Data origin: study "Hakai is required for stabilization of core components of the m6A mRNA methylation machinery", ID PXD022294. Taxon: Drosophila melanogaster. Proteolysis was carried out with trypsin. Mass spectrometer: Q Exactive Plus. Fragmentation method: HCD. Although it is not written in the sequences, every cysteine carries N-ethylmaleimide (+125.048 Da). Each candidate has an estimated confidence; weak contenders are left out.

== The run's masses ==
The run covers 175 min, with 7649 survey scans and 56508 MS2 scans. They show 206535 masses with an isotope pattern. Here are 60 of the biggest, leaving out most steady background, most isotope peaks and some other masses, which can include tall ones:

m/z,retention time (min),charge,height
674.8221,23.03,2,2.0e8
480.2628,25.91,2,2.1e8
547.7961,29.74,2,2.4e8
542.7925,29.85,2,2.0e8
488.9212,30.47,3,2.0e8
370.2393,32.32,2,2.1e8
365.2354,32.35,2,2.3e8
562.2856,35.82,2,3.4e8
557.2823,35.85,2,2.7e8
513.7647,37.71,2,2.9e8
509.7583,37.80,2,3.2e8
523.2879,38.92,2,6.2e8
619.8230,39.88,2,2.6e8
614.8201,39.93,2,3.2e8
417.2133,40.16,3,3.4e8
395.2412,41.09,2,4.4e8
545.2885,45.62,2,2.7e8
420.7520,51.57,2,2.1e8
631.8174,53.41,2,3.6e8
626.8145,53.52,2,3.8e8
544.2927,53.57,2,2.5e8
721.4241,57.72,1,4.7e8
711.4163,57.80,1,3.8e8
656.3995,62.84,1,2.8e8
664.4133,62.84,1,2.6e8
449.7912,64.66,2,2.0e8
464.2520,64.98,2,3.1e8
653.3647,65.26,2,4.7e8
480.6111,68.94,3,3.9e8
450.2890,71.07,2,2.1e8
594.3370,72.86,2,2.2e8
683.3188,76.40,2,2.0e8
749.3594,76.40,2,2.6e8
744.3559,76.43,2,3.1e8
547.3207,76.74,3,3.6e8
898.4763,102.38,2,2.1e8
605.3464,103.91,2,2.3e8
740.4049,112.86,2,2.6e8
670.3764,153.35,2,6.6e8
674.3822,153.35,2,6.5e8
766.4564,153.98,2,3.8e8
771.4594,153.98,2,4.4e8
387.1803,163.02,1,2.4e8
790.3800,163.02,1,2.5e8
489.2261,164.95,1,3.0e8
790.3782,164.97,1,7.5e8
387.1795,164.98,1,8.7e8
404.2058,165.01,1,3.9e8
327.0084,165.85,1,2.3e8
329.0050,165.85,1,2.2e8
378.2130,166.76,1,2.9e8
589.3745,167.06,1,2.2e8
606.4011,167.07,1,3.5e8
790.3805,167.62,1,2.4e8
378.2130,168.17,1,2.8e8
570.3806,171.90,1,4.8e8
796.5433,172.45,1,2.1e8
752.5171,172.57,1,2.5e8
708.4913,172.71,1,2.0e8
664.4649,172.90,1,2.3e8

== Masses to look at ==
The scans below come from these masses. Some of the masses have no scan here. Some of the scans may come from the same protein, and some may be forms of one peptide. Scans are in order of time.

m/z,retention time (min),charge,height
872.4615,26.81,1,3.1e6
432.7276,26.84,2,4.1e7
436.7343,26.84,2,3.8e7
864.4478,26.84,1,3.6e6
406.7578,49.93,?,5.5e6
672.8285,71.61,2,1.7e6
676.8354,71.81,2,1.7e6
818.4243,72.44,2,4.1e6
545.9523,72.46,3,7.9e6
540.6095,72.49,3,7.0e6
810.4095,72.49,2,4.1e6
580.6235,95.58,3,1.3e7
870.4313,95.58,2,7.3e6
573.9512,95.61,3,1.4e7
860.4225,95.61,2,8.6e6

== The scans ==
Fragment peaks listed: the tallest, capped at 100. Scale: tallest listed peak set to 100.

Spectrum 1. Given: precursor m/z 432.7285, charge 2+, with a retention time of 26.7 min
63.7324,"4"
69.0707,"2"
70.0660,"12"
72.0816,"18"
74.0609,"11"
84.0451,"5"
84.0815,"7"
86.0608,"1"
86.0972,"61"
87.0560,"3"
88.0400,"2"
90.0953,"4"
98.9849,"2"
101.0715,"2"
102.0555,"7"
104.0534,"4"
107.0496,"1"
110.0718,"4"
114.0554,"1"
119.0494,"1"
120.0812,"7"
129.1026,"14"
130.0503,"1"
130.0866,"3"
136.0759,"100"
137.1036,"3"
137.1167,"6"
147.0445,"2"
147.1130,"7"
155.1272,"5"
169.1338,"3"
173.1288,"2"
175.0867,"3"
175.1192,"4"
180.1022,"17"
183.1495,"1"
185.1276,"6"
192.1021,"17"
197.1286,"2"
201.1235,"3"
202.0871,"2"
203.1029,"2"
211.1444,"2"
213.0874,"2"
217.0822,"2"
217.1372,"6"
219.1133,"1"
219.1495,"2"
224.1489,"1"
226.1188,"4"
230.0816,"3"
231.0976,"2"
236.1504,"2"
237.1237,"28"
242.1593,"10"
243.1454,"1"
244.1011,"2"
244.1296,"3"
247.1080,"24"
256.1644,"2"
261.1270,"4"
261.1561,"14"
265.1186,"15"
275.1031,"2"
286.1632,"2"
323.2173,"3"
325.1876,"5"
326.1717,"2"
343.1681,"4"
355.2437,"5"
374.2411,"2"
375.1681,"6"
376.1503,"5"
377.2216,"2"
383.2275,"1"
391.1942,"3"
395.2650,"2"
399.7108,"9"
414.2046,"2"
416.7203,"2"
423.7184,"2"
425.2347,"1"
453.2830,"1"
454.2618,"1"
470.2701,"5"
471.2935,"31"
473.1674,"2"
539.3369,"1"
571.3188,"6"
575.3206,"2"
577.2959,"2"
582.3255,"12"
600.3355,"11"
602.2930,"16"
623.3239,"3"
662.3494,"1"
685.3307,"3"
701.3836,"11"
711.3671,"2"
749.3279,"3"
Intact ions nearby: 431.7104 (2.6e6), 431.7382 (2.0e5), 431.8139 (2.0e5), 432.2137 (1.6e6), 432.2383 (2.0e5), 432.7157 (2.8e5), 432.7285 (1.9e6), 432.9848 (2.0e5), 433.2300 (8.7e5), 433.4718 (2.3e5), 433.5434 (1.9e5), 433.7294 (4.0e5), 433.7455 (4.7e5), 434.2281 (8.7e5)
Putative peptide: YTEPLNK
Confidence: 0.99
Protein: Malic enzyme (Men-b, Q9VB69)
Assigned peaks: immonium P at 70.07, immonium T at 74.06, immonium E-H2O at 84.05, immonium K-NH3 at 84.08, immonium L/I at 86.10, immonium N at 87.06, immonium E at 102.06, y1-H2O at 129.10, y1-NH3 at 130.09, immonium Y at 136.08, y1 at 147.11, internal PL-CO at 183.15, internal TE-CO at 203.10, internal PL at 211.14, internal TE-H2O at 213.09, internal TE at 231.10, y4++ at 236.15, a2 at 237.12, y2-H2O at 243.15, y2-NH3 at 244.13, b2-H2O at 247.11, y2 at 261.16, b2 at 265.12, internal PLN at 325.19, y3 at 374.24, b3-H2O at 376.15, parent-H2O++ at 423.72, y4-H2O at 453.28, y4-NH3 at 454.26, y4 at 471.29, y5-H2O at 582.33, y5 at 600.34, y6 at 701.38

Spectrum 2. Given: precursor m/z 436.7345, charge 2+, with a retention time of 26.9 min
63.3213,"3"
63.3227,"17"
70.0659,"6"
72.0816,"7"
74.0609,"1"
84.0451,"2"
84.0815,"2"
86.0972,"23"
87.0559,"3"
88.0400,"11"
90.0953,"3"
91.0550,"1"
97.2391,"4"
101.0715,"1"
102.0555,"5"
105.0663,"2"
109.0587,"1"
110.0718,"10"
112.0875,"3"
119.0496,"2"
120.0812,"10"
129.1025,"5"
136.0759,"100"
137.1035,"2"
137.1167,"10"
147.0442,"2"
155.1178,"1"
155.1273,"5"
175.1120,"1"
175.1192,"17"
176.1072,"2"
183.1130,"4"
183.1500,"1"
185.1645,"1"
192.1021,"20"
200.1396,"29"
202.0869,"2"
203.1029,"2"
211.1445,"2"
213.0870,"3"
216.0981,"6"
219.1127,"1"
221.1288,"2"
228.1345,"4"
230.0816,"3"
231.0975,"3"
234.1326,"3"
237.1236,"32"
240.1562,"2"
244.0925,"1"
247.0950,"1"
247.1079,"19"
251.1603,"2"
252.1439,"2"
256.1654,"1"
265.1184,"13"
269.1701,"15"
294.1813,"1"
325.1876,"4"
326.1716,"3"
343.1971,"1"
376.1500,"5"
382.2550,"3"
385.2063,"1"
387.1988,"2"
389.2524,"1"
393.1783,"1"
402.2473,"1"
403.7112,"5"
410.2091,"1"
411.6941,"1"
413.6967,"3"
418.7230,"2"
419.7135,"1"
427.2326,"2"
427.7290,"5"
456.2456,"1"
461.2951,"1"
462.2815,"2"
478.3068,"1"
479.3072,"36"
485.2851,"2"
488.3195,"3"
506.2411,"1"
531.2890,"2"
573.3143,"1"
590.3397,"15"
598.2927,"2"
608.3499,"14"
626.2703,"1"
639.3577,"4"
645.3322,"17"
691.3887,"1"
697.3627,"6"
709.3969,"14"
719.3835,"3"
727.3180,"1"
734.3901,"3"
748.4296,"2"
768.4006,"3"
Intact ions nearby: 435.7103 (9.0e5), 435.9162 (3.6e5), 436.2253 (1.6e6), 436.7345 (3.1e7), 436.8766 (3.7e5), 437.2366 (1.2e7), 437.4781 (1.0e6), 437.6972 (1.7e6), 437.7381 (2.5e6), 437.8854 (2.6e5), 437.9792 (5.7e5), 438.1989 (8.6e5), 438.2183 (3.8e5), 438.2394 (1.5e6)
Relative to scan 1, this peptide measures about 8.01 Da heavier. The peaks in common include that scan's b2. Moved by the same mass, divided by the ion's charge: that scan's y1 to 155.13, y2 to 269.17, y3 to 382.26, y4 to 479.31, y4++ to 240.16.
Putative peptide: YTEPLNK[Label:13C(6)15N(2)]
Confidence: 0.99
Protein: Malic enzyme (Men-b, Q9VB69)
Assigned peaks: immonium P at 70.07, immonium T at 74.06, immonium E-H2O at 84.05, immonium L/I at 86.10, immonium N at 87.06, immonium E at 102.06, immonium Y at 136.08, y1-H2O at 137.12, y1 at 155.13, internal PL-CO at 183.15, internal LN-CO at 200.14, internal TE-CO at 203.10, internal PL at 211.14, internal TE-H2O at 213.09, internal LN at 228.13, internal TE at 231.10, a2 at 237.12, y4++ at 240.16, b2-H2O at 247.11, y2-H2O at 251.16, y2-NH3 at 252.14, b2 at 265.12, y2 at 269.17, internal PLN at 325.19, b3-H2O at 376.15, y3 at 382.26, parent-H2O++ at 427.73, y4-H2O at 461.30, y4-NH3 at 462.28, y4 at 479.31, y5-H2O at 590.34, y5 at 608.35, y6-H2O at 691.39, y6 at 709.40

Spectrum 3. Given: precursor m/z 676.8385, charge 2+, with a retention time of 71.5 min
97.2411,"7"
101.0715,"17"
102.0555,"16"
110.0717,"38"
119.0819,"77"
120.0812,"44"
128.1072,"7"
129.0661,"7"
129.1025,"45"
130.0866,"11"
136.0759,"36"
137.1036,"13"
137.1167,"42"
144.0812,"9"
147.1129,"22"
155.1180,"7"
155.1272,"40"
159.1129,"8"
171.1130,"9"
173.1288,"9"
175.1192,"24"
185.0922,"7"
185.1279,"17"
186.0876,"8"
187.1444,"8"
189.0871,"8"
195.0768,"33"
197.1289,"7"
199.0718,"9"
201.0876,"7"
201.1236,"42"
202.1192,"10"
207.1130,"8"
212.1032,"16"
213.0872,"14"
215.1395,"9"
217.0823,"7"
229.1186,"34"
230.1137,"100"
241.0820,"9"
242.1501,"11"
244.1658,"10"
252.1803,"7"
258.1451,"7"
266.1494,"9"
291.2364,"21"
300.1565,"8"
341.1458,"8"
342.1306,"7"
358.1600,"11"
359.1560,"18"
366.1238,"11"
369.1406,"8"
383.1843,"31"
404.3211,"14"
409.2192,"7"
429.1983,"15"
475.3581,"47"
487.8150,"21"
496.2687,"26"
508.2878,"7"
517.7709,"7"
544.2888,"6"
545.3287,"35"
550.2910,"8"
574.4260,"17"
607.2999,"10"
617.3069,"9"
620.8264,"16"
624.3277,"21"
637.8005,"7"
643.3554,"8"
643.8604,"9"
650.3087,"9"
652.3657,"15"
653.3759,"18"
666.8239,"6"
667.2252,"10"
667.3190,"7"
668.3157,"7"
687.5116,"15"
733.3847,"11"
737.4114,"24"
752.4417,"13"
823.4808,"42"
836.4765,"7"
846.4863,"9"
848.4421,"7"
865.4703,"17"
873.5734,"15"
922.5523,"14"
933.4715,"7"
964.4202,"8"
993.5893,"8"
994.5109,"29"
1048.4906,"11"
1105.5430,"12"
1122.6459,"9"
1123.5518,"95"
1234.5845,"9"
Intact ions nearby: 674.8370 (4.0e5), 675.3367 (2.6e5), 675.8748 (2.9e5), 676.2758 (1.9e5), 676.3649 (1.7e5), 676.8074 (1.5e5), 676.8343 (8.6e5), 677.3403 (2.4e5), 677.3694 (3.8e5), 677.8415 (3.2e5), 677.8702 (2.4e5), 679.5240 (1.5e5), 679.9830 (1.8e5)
Putative peptide: TQEEQLQLCK[Label:13C(6)15N(2)]
Confidence: 0.99
Protein: Malic enzyme (Men-b, Q9VB69)
Assigned peaks: immonium Q at 101.07, immonium E at 102.06, y1-H2O at 137.12, y1 at 155.13, a2 at 202.12, b2-H2O at 212.10, b2-NH3 at 213.09, b2 at 230.11, b3-H2O at 341.15, b3-NH3 at 342.13, b3 at 359.16, y2 at 383.18, y3 at 496.27, y4-NH3 at 607.30, y9-H2O++ at 617.31, y4 at 624.33, parent-NH3++ at 668.32, y5 at 737.41, y6-NH3 at 848.44, y6 at 865.47, y7 at 994.51, y8-H2O at 1105.54, y8 at 1123.55, y9-NH3 at 1234.58

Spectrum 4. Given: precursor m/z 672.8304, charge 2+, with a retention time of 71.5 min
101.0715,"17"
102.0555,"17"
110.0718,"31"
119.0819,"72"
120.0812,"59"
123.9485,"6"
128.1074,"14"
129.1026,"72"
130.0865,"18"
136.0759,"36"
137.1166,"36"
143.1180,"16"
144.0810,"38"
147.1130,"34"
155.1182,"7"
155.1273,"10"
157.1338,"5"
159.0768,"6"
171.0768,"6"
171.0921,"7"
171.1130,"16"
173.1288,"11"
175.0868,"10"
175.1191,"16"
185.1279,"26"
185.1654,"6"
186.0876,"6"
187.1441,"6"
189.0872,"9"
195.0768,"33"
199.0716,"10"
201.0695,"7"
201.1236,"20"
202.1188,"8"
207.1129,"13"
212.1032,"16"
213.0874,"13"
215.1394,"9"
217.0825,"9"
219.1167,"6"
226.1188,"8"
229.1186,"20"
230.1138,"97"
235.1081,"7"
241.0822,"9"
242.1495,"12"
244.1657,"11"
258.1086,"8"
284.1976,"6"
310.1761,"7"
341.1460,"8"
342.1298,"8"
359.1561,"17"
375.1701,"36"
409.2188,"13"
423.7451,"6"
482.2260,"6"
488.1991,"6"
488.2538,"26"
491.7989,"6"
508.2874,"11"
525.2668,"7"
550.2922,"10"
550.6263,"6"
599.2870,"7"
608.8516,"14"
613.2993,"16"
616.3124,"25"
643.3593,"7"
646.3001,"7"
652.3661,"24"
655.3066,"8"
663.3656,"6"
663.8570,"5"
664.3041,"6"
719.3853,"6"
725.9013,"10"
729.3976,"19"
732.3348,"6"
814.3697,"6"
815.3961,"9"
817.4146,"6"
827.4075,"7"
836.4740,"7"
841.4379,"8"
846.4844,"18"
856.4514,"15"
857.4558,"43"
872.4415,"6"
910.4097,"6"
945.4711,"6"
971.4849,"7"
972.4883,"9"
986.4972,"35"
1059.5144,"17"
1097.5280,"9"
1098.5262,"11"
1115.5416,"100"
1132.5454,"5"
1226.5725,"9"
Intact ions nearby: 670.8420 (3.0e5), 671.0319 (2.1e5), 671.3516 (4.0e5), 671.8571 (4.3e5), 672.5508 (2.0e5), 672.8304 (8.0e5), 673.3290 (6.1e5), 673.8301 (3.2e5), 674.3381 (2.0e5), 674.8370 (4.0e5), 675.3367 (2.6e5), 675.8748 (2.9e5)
Against scan 3, the neutral mass is about 8.02 Da lighter. Shared peaks include that scan's b2 and b3. Shifted by that mass: that scan's y1 to 147.11, y2 to 375.17, y3 to 488.25, y4 to 616.31, y5 to 729.40.
Putative peptide: TQEEQLQLCK
Confidence: 0.99
Protein: Malic enzyme (Men-b, Q9VB69)
Assigned peaks: immonium Q at 101.07, immonium E at 102.06, y1-H2O at 129.10, y1-NH3 at 130.09, y1 at 147.11, a2 at 202.12, b2-H2O at 212.10, b2-NH3 at 213.09, b2 at 230.11, b3-H2O at 341.15, b3-NH3 at 342.13, b3 at 359.16, y2 at 375.17, b4 at 488.20, y3 at 488.25, y4-NH3 at 599.29, y9-H2O++ at 613.30, y4 at 616.31, y5 at 729.40, y6 at 857.46, y7 at 986.50, y8-H2O at 1097.53, y8-H2O iso1 at 1098.53, y8 at 1115.54, y9-NH3 at 1226.57

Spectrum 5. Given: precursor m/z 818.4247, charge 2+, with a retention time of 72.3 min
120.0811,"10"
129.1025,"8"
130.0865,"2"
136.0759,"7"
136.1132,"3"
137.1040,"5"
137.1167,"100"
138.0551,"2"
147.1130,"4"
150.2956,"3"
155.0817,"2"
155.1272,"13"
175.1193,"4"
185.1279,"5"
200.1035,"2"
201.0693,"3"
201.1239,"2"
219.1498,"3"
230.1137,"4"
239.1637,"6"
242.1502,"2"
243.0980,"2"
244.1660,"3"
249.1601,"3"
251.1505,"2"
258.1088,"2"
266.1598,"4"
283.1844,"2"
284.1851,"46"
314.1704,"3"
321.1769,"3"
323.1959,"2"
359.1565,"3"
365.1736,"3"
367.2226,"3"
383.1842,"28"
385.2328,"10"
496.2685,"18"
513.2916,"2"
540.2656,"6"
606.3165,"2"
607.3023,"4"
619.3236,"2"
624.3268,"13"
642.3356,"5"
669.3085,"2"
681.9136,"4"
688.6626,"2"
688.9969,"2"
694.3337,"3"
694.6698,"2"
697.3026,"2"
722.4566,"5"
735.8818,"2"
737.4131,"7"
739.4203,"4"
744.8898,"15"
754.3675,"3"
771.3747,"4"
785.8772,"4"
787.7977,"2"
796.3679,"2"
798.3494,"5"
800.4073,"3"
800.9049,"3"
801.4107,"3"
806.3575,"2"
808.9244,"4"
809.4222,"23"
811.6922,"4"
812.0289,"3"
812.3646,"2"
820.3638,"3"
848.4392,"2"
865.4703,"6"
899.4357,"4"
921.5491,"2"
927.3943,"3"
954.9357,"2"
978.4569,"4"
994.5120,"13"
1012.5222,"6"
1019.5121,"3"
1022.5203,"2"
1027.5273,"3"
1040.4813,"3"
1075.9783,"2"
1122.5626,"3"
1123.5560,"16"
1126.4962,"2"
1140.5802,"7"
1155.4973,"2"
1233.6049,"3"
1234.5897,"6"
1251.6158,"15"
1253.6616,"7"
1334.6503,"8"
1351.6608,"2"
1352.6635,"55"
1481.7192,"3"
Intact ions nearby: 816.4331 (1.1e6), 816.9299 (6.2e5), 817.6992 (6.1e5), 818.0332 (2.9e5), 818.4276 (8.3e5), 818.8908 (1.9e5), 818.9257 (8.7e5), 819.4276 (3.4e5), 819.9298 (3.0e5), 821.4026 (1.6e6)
Against scan 3, this peptide measures about 283.17 Da heavier. Shared peaks include scan 3's y1, y2, y3, y4, y5, y6, y7 and y8. Moved by the same mass: that scan's b2 to 513.29 (b4 here), b3 to 642.34 (b5 here).
Putative peptide: FK[Label:13C(6)15N(2)]TQEEQLQLCK[Label:13C(6)15N(2)]
Confidence: 0.99
Protein: Malic enzyme (Men-b, Q9VB69)
Assigned peaks: immonium F at 120.08, y1-H2O at 137.12, y1 at 155.13, internal TQ at 230.11, internal QL at 242.15, internal QE at 258.11, b2 at 284.19, internal TQE at 359.16, y2-H2O at 365.17, b3-H2O at 367.22, y2 at 383.18, b3 at 385.23, y3 at 496.27, b4 at 513.29, y4-H2O at 606.32, y4-NH3 at 607.30, y4 at 624.33, b5 at 642.34, y11-H2O++ at 735.88, y5 at 737.41, y11++ at 744.89, b6 at 771.37, parent-H2O++ at 809.42, y6-NH3 at 848.44, y6 at 865.47, b7 at 899.44, y7 at 994.51, b8 at 1012.52, b9-H2O at 1122.56, y8 at 1123.56, b9 at 1140.58, y9-H2O at 1233.60, y9-NH3 at 1234.59, y9 at 1251.62, b10 at 1253.66, y10-H2O at 1334.65, y10 at 1352.66, b11 at 1481.72

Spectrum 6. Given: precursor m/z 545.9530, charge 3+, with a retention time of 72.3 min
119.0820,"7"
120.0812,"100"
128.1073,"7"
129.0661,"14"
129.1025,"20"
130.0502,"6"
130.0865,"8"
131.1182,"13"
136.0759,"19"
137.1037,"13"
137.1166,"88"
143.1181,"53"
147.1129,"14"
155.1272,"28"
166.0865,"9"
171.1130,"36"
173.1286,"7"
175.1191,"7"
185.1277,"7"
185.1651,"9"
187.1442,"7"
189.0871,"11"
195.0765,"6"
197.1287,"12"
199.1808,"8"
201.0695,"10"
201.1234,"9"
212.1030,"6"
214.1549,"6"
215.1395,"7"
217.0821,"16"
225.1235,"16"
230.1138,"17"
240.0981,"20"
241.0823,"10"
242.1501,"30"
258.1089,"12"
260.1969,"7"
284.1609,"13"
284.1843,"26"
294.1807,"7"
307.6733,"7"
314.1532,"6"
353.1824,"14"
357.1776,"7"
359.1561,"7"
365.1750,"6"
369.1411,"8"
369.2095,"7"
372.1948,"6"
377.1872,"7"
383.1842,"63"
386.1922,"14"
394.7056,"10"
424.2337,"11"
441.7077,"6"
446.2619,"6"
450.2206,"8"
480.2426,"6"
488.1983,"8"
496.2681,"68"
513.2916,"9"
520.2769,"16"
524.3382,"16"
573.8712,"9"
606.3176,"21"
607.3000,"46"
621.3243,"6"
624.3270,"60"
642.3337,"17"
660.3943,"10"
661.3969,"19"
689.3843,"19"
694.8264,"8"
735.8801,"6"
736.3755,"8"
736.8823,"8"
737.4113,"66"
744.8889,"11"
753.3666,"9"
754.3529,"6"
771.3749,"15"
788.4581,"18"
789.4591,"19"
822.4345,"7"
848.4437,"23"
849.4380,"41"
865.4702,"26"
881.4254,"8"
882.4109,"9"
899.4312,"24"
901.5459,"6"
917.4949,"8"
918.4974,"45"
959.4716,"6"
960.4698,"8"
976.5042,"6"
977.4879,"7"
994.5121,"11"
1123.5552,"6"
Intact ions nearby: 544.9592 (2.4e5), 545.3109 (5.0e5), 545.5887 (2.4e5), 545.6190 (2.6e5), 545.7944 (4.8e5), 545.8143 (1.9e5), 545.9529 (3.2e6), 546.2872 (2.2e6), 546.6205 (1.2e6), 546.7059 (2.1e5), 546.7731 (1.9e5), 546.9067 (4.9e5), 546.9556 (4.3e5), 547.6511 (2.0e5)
The same neutral mass as scan 5, at another charge and at about the same time. Recurring here: scan 5's y2, y3, y4, y5, y6, y7, y8 and y11++.
Putative peptide: FK[Label:13C(6)15N(2)]TQEEQLQLCK[Label:13C(6)15N(2)]
Confidence: 0.99
Protein: Malic enzyme (Men-b, Q9VB69)
Assigned peaks: immonium F at 120.08, y1-H2O at 137.12, y1 at 155.13, internal TQ-H2O at 212.10, internal QL-CO at 214.15, internal TQ at 230.11, internal QE-H2O at 240.10, internal QL at 242.15, internal QE at 258.11, b2 at 284.18, internal TQE at 359.16, y2-H2O at 365.18, y5++ at 369.21, b6-H2O++ at 377.19, y2 at 383.18, b6++ at 386.19, b7-NH3++ at 441.71, b7++ at 450.22, internal TQEE at 488.20, y3 at 496.27, b4 at 513.29, y4-H2O at 606.32, y4-NH3 at 607.30, y4 at 624.33, b5 at 642.33, y11-H2O++ at 735.88, y11-NH3++ at 736.38, y11-NH3++ iso1 at 736.88, y5 at 737.41, y11++ at 744.89, b6-H2O at 753.37, b6-NH3 at 754.35, b6 at 771.37, y6-NH3 at 848.44, y6 at 865.47, b7-H2O at 881.43, b7-NH3 at 882.41, b7 at 899.43, y7-H2O at 976.50, y7-NH3 at 977.49, y7 at 994.51, y8 at 1123.56

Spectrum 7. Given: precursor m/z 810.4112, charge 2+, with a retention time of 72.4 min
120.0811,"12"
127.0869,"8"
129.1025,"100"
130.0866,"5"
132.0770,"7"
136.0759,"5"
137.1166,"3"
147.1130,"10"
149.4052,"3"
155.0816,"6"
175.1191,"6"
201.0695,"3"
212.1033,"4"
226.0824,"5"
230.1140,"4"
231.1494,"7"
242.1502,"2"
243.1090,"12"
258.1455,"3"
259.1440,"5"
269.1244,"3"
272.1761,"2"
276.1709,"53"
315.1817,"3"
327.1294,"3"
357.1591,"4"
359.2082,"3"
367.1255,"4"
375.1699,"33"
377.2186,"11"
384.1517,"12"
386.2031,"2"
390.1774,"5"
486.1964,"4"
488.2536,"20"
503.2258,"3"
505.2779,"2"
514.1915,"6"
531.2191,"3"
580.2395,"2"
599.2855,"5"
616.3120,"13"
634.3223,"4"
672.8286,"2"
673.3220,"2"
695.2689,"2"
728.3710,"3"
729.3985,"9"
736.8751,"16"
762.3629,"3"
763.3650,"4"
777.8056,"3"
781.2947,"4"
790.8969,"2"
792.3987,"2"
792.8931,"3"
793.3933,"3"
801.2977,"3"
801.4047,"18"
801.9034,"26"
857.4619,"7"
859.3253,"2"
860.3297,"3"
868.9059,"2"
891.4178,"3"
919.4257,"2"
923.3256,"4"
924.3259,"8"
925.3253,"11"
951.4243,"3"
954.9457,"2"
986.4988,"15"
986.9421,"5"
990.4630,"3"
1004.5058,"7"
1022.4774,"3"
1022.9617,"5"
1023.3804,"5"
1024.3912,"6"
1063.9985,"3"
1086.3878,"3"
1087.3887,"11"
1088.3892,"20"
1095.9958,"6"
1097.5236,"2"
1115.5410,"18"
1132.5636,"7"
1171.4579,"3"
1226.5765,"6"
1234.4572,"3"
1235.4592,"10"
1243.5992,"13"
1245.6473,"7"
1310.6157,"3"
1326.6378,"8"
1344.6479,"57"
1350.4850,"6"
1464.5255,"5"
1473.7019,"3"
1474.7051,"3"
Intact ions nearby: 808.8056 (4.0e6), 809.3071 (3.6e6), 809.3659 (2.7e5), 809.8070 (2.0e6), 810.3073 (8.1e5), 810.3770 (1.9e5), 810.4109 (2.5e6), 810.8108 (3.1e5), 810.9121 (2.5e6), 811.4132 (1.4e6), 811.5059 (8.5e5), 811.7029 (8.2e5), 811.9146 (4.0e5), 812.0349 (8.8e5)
Against scan 4, the neutral mass is about 275.16 Da heavier. Recurring here: scan 4's y1, y2, y3, y4, y5, y6, y7 and y8. Shifted by that mass: that scan's b2 to 505.28 (b4 here), b3 to 634.32 (b5 here), b4 to 763.37 (b6 here).
Putative peptide: FKTQEEQLQLCK
Confidence: 0.99
Protein: Malic enzyme (Men-b, Q9VB69)
Assigned peaks: immonium F at 120.08, y1-H2O at 129.10, y1-NH3 at 130.09, y1 at 147.11, internal TQ-H2O at 212.10, internal TQ at 230.11, internal QL at 242.15, b2-NH3 at 259.14, b2 at 276.17, y2-H2O at 357.16, b3-H2O at 359.21, y2 at 375.17, b3 at 377.22, y3 at 488.25, b4 at 505.28, y4-NH3 at 599.29, y4 at 616.31, b5 at 634.32, y10++ at 672.83, y5 at 729.40, y11++ at 736.88, b6 at 763.37, parent-H2O++ at 801.40, parent-NH3++ at 801.90, y6 at 857.46, b7 at 891.42, y7 at 986.50, b8 at 1004.51, y8-H2O at 1097.52, y8 at 1115.54, b9 at 1132.56, y9-NH3 at 1226.58, y9 at 1243.60, b10 at 1245.65, y10-H2O at 1326.64, y10 at 1344.65, b11 at 1473.70, b11 iso1 at 1474.71

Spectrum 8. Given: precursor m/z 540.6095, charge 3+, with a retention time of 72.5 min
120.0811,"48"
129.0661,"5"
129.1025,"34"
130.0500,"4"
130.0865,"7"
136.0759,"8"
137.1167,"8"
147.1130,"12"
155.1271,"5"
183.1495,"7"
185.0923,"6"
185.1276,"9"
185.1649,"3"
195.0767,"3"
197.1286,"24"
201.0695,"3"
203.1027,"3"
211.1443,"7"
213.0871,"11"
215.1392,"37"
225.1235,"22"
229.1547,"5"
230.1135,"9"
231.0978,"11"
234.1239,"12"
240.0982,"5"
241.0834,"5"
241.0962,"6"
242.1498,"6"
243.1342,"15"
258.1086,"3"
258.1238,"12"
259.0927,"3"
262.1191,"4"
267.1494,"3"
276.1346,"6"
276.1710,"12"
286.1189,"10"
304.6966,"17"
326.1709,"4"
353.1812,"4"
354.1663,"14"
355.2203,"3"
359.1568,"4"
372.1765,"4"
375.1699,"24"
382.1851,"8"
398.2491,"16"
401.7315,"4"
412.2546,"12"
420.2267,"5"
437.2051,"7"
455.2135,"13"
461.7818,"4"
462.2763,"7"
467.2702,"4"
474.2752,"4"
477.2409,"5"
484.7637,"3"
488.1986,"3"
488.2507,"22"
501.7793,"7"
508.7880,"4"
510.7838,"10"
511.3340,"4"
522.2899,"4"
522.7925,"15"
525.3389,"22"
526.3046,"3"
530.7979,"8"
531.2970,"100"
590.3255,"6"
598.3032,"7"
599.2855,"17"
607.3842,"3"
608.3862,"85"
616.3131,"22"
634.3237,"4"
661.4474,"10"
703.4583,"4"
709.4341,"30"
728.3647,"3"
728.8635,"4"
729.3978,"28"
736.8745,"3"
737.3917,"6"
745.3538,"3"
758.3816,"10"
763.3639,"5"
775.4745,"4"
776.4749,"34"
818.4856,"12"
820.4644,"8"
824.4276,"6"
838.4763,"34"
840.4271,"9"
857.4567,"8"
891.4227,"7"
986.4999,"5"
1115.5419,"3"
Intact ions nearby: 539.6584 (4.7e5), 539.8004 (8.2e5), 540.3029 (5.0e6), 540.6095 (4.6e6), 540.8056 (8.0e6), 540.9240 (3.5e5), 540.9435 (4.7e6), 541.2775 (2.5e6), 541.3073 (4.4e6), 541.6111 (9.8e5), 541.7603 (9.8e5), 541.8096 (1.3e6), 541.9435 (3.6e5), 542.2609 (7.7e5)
The same neutral mass as scan 7, in a different charge state and at about the same time. Recurring here: that scan's y2, y3, y4, y5, y6, y7, y8 and y11++.
Putative peptide: FKTQEEQLQLCK
Confidence: 0.99
Protein: Malic enzyme (Men-b, Q9VB69)
Assigned peaks: immonium F at 120.08, y1-H2O at 129.10, y1-NH3 at 130.09, y1 at 147.11, b2 at 276.17, internal TQE at 359.16, y2 at 375.17, b6++ at 382.19, b7-H2O++ at 437.21, internal TQEE at 488.20, y3 at 488.25, y4-H2O at 598.30, y4-NH3 at 599.29, y4 at 616.31, b5 at 634.32, y5 at 729.40, y11++ at 736.87, b6-H2O at 745.35, b6 at 763.36, y6-NH3 at 840.43, y6 at 857.46, b7 at 891.42, y7 at 986.50, y8 at 1115.54

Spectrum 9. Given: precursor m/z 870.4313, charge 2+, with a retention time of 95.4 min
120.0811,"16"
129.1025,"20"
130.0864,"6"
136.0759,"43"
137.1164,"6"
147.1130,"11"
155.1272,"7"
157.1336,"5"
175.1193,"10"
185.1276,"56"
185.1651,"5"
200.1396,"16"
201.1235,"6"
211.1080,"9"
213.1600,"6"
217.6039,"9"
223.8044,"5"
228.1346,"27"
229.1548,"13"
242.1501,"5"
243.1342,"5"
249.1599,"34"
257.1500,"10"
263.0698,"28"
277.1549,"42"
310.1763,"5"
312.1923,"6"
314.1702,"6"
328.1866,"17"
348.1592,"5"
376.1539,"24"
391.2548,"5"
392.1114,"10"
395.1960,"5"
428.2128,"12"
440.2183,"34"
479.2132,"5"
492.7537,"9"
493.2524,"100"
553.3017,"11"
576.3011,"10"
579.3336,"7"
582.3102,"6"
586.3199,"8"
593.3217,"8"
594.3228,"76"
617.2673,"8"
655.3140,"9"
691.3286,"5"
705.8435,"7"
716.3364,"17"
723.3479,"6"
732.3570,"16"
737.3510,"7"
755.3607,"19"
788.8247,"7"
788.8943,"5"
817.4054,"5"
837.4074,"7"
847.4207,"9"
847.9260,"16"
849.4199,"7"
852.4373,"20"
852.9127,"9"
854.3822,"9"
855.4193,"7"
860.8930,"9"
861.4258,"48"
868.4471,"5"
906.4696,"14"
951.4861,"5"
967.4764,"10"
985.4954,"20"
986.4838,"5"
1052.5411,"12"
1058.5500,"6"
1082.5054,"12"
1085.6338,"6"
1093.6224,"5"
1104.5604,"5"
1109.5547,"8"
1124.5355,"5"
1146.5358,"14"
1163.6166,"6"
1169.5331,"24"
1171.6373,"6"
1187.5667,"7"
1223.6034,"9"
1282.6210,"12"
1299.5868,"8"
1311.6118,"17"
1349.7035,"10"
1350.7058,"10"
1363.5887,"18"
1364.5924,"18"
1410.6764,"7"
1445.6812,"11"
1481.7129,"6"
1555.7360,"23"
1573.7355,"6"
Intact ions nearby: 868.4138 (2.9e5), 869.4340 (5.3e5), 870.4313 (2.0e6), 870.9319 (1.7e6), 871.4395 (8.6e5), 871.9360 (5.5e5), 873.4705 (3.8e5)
Putative peptide: YLYLSDLYDR[Label:13C(6)15N(4)]NER[Label:13C(6)15N(4)]
Confidence: 0.99
Protein: Malic enzyme (Men-b, Q9VB69)
Assigned peaks: immonium Y at 136.08, y1 at 185.13, internal LS at 201.12, a2 at 249.16, b2 at 277.15, y2 at 314.17, y3 at 428.21, b3 at 440.22, internal YLSD at 479.21, y7++ at 493.25, b4 at 553.30, y4 at 594.32, y11-H2O++ at 723.35, y11++ at 732.36, b6-H2O at 737.35, b6 at 755.36, y12++ at 788.89, parent-H2O++ at 861.43, b7 at 868.45, y7 at 985.50, y8-H2O at 1082.51, b9 at 1146.54, y9 at 1187.57, y10-H2O at 1282.62, y11-H2O at 1445.68, b12 at 1555.74

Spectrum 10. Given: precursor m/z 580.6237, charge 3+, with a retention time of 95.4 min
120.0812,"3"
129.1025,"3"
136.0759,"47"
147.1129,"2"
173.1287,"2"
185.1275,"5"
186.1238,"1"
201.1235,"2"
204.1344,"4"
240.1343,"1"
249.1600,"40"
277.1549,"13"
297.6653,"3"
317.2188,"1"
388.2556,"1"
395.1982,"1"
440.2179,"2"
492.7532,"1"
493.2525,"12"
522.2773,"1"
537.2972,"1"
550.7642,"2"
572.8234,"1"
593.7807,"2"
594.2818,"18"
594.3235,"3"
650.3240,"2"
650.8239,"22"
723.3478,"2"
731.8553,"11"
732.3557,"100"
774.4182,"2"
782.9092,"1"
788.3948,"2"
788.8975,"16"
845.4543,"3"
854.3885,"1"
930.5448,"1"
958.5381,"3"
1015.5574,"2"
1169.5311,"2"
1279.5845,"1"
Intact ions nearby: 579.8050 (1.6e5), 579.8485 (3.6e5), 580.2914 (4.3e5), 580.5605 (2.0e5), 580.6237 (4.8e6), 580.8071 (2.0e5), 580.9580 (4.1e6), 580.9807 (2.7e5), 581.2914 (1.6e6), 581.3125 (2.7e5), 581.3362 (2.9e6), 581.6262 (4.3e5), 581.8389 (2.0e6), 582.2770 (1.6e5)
The same neutral mass as scan 9, at another charge and at about the same time. The peaks in common include scan 9's b2, b3, y1, y4, y7++, y11++ and y12++.
Putative peptide: YLYLSDLYDR[Label:13C(6)15N(4)]NER[Label:13C(6)15N(4)]
Confidence: 0.99
Protein: Malic enzyme (Men-b, Q9VB69)
Assigned peaks: immonium Y at 136.08, internal LS-CO at 173.13, y1 at 185.13, internal LS at 201.12, a2 at 249.16, b2 at 277.15, y4++ at 297.67, b3 at 440.22, y7++ at 493.25, y8++ at 550.76, y9++ at 594.28, y4 at 594.32, y10++ at 650.82, y11-H2O++ at 723.35, y11++ at 732.36, y12++ at 788.90

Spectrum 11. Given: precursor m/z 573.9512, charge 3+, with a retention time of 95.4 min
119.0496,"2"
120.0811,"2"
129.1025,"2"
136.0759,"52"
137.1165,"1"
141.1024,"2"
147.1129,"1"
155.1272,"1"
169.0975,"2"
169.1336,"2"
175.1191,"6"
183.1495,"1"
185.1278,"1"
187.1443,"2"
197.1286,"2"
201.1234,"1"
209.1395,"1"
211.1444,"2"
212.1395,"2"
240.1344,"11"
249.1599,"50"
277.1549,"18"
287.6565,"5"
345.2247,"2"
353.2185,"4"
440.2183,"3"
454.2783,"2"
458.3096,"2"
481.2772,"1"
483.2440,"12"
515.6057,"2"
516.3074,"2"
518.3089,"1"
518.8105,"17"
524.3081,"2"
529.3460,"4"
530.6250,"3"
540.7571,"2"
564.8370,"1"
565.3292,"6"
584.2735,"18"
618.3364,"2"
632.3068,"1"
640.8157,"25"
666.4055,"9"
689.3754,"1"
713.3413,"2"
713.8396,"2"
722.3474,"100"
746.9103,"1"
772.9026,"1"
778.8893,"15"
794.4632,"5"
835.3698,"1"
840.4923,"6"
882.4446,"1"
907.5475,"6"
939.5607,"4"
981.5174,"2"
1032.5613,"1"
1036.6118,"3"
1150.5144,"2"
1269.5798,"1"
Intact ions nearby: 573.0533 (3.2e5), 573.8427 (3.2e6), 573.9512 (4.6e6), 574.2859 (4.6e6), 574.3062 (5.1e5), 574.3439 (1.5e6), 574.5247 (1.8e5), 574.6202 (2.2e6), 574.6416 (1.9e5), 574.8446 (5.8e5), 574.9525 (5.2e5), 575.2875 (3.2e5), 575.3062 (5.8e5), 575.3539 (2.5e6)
Compared with scan 9, this peptide measures about 20.02 Da lighter. Recurring here: that scan's b2 and b3. Moved by the same mass, divided by the ion's charge: scan 9's y7++ to 483.24, y11++ to 722.35, y12++ to 778.89.
Putative peptide: YLYLSDLYDRNER
Confidence: 0.99
Protein: Malic enzyme (Men-b, Q9VB69)
Assigned peaks: immonium Y at 136.08, y1 at 175.12, internal LS at 201.12, a2 at 249.16, b2 at 277.15, y4++ at 287.66, b3 at 440.22, y7++ at 483.24, y8++ at 540.76, y9++ at 584.27, y10-NH3++ at 632.31, y10++ at 640.82, y11-H2O++ at 713.34, y11-NH3++ at 713.84, y11++ at 722.35, y12++ at 778.89, y6-NH3 at 835.37, y9-NH3 at 1150.51

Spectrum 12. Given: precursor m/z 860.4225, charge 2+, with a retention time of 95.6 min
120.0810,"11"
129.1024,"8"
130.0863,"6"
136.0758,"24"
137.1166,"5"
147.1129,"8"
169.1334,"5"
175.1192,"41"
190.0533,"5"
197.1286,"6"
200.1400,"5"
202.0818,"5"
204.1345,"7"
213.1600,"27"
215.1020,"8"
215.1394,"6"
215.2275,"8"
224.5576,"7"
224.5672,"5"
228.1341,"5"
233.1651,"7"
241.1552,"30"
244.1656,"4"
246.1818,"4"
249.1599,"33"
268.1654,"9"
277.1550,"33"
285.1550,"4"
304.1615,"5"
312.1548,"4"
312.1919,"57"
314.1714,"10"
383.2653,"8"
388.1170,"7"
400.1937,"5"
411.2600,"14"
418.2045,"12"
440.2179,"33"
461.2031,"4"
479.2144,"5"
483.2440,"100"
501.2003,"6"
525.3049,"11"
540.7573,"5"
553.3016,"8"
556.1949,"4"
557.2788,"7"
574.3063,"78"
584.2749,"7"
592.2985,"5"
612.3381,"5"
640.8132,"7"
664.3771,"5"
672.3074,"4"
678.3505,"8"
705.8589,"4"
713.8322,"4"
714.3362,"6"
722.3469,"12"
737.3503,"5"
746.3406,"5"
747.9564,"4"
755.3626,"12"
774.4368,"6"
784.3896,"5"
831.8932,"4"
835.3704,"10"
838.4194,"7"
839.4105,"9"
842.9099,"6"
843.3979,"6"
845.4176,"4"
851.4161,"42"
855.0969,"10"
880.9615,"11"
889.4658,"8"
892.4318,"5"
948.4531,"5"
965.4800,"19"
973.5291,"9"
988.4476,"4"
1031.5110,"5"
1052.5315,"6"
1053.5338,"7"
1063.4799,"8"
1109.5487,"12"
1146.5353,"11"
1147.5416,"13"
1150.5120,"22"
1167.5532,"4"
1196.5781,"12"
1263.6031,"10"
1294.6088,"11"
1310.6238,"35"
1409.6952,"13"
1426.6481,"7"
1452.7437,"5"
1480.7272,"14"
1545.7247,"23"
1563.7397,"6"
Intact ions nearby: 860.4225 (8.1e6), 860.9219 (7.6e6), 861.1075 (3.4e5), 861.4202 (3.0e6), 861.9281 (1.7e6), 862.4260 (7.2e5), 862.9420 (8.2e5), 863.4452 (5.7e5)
Same neutral mass as scan 11, in a different charge state and at about the same time. The peaks in common include scan 11's b2, b3, y1, y7++, y8++, y9++, y10++ and y11++.
Putative peptide: YLYLSDLYDRNER
Confidence: 0.99
Protein: Malic enzyme (Men-b, Q9VB69)
Assigned peaks: immonium Y at 136.08, y1 at 175.12, a2 at 249.16, b2 at 277.16, y2 at 304.16, y3-H2O at 400.19, y3 at 418.20, b3 at 440.22, internal YLSD at 479.21, y7++ at 483.24, a4 at 525.30, y8++ at 540.76, b4 at 553.30, y4-NH3 at 557.28, y4 at 574.31, y9++ at 584.27, y10++ at 640.81, y5-NH3 at 672.31, y11-NH3++ at 713.83, y11-NH3++ iso1 at 714.34, y11++ at 722.35, b6-H2O at 737.35, b6 at 755.36, y6-NH3 at 835.37, parent-H2O++ at 851.42, y7-NH3 at 948.45, y7 at 965.48, b8 at 1031.51, y8-NH3 at 1063.48, b9 at 1146.54, b9 iso1 at 1147.54, y9-NH3 at 1150.51, y10-NH3 at 1263.60, y11-NH3 at 1426.65, b12 at 1545.72

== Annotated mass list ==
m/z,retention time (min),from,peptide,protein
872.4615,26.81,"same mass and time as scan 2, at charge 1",YTEPLNK[Label:13C(6)15N(2)],Men-b
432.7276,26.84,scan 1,YTEPLNK,Men-b
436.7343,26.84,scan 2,YTEPLNK[Label:13C(6)15N(2)],Men-b
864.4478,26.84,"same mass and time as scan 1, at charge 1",YTEPLNK,Men-b
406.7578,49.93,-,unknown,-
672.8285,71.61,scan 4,TQEEQLQLCK,Men-b
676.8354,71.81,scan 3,TQEEQLQLCK[Label:13C(6)15N(2)],Men-b
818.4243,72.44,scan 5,FK[Label:13C(6)15N(2)]TQEEQLQLCK[Label:13C(6)15N(2)],Men-b
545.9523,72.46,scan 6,FK[Label:13C(6)15N(2)]TQEEQLQLCK[Label:13C(6)15N(2)],Men-b
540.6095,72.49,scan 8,FKTQEEQLQLCK,Men-b
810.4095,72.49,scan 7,FKTQEEQLQLCK,Men-b
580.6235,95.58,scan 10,YLYLSDLYDR[Label:13C(6)15N(4)]NER[Label:13C(6)15N(4)],Men-b
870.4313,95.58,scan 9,YLYLSDLYDR[Label:13C(6)15N(4)]NER[Label:13C(6)15N(4)],Men-b
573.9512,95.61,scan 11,YLYLSDLYDRNER,Men-b
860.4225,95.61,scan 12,YLYLSDLYDRNER,Men-b

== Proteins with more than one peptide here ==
- Scans 1, 2, 3, 4, 5, 6, 7, 8, 9, 10, 11 and 12: 4 peptides of Malic enzyme (Men-b, Q9VB69). These scans cover residues 86-97 and 103-122 of its 617 residues.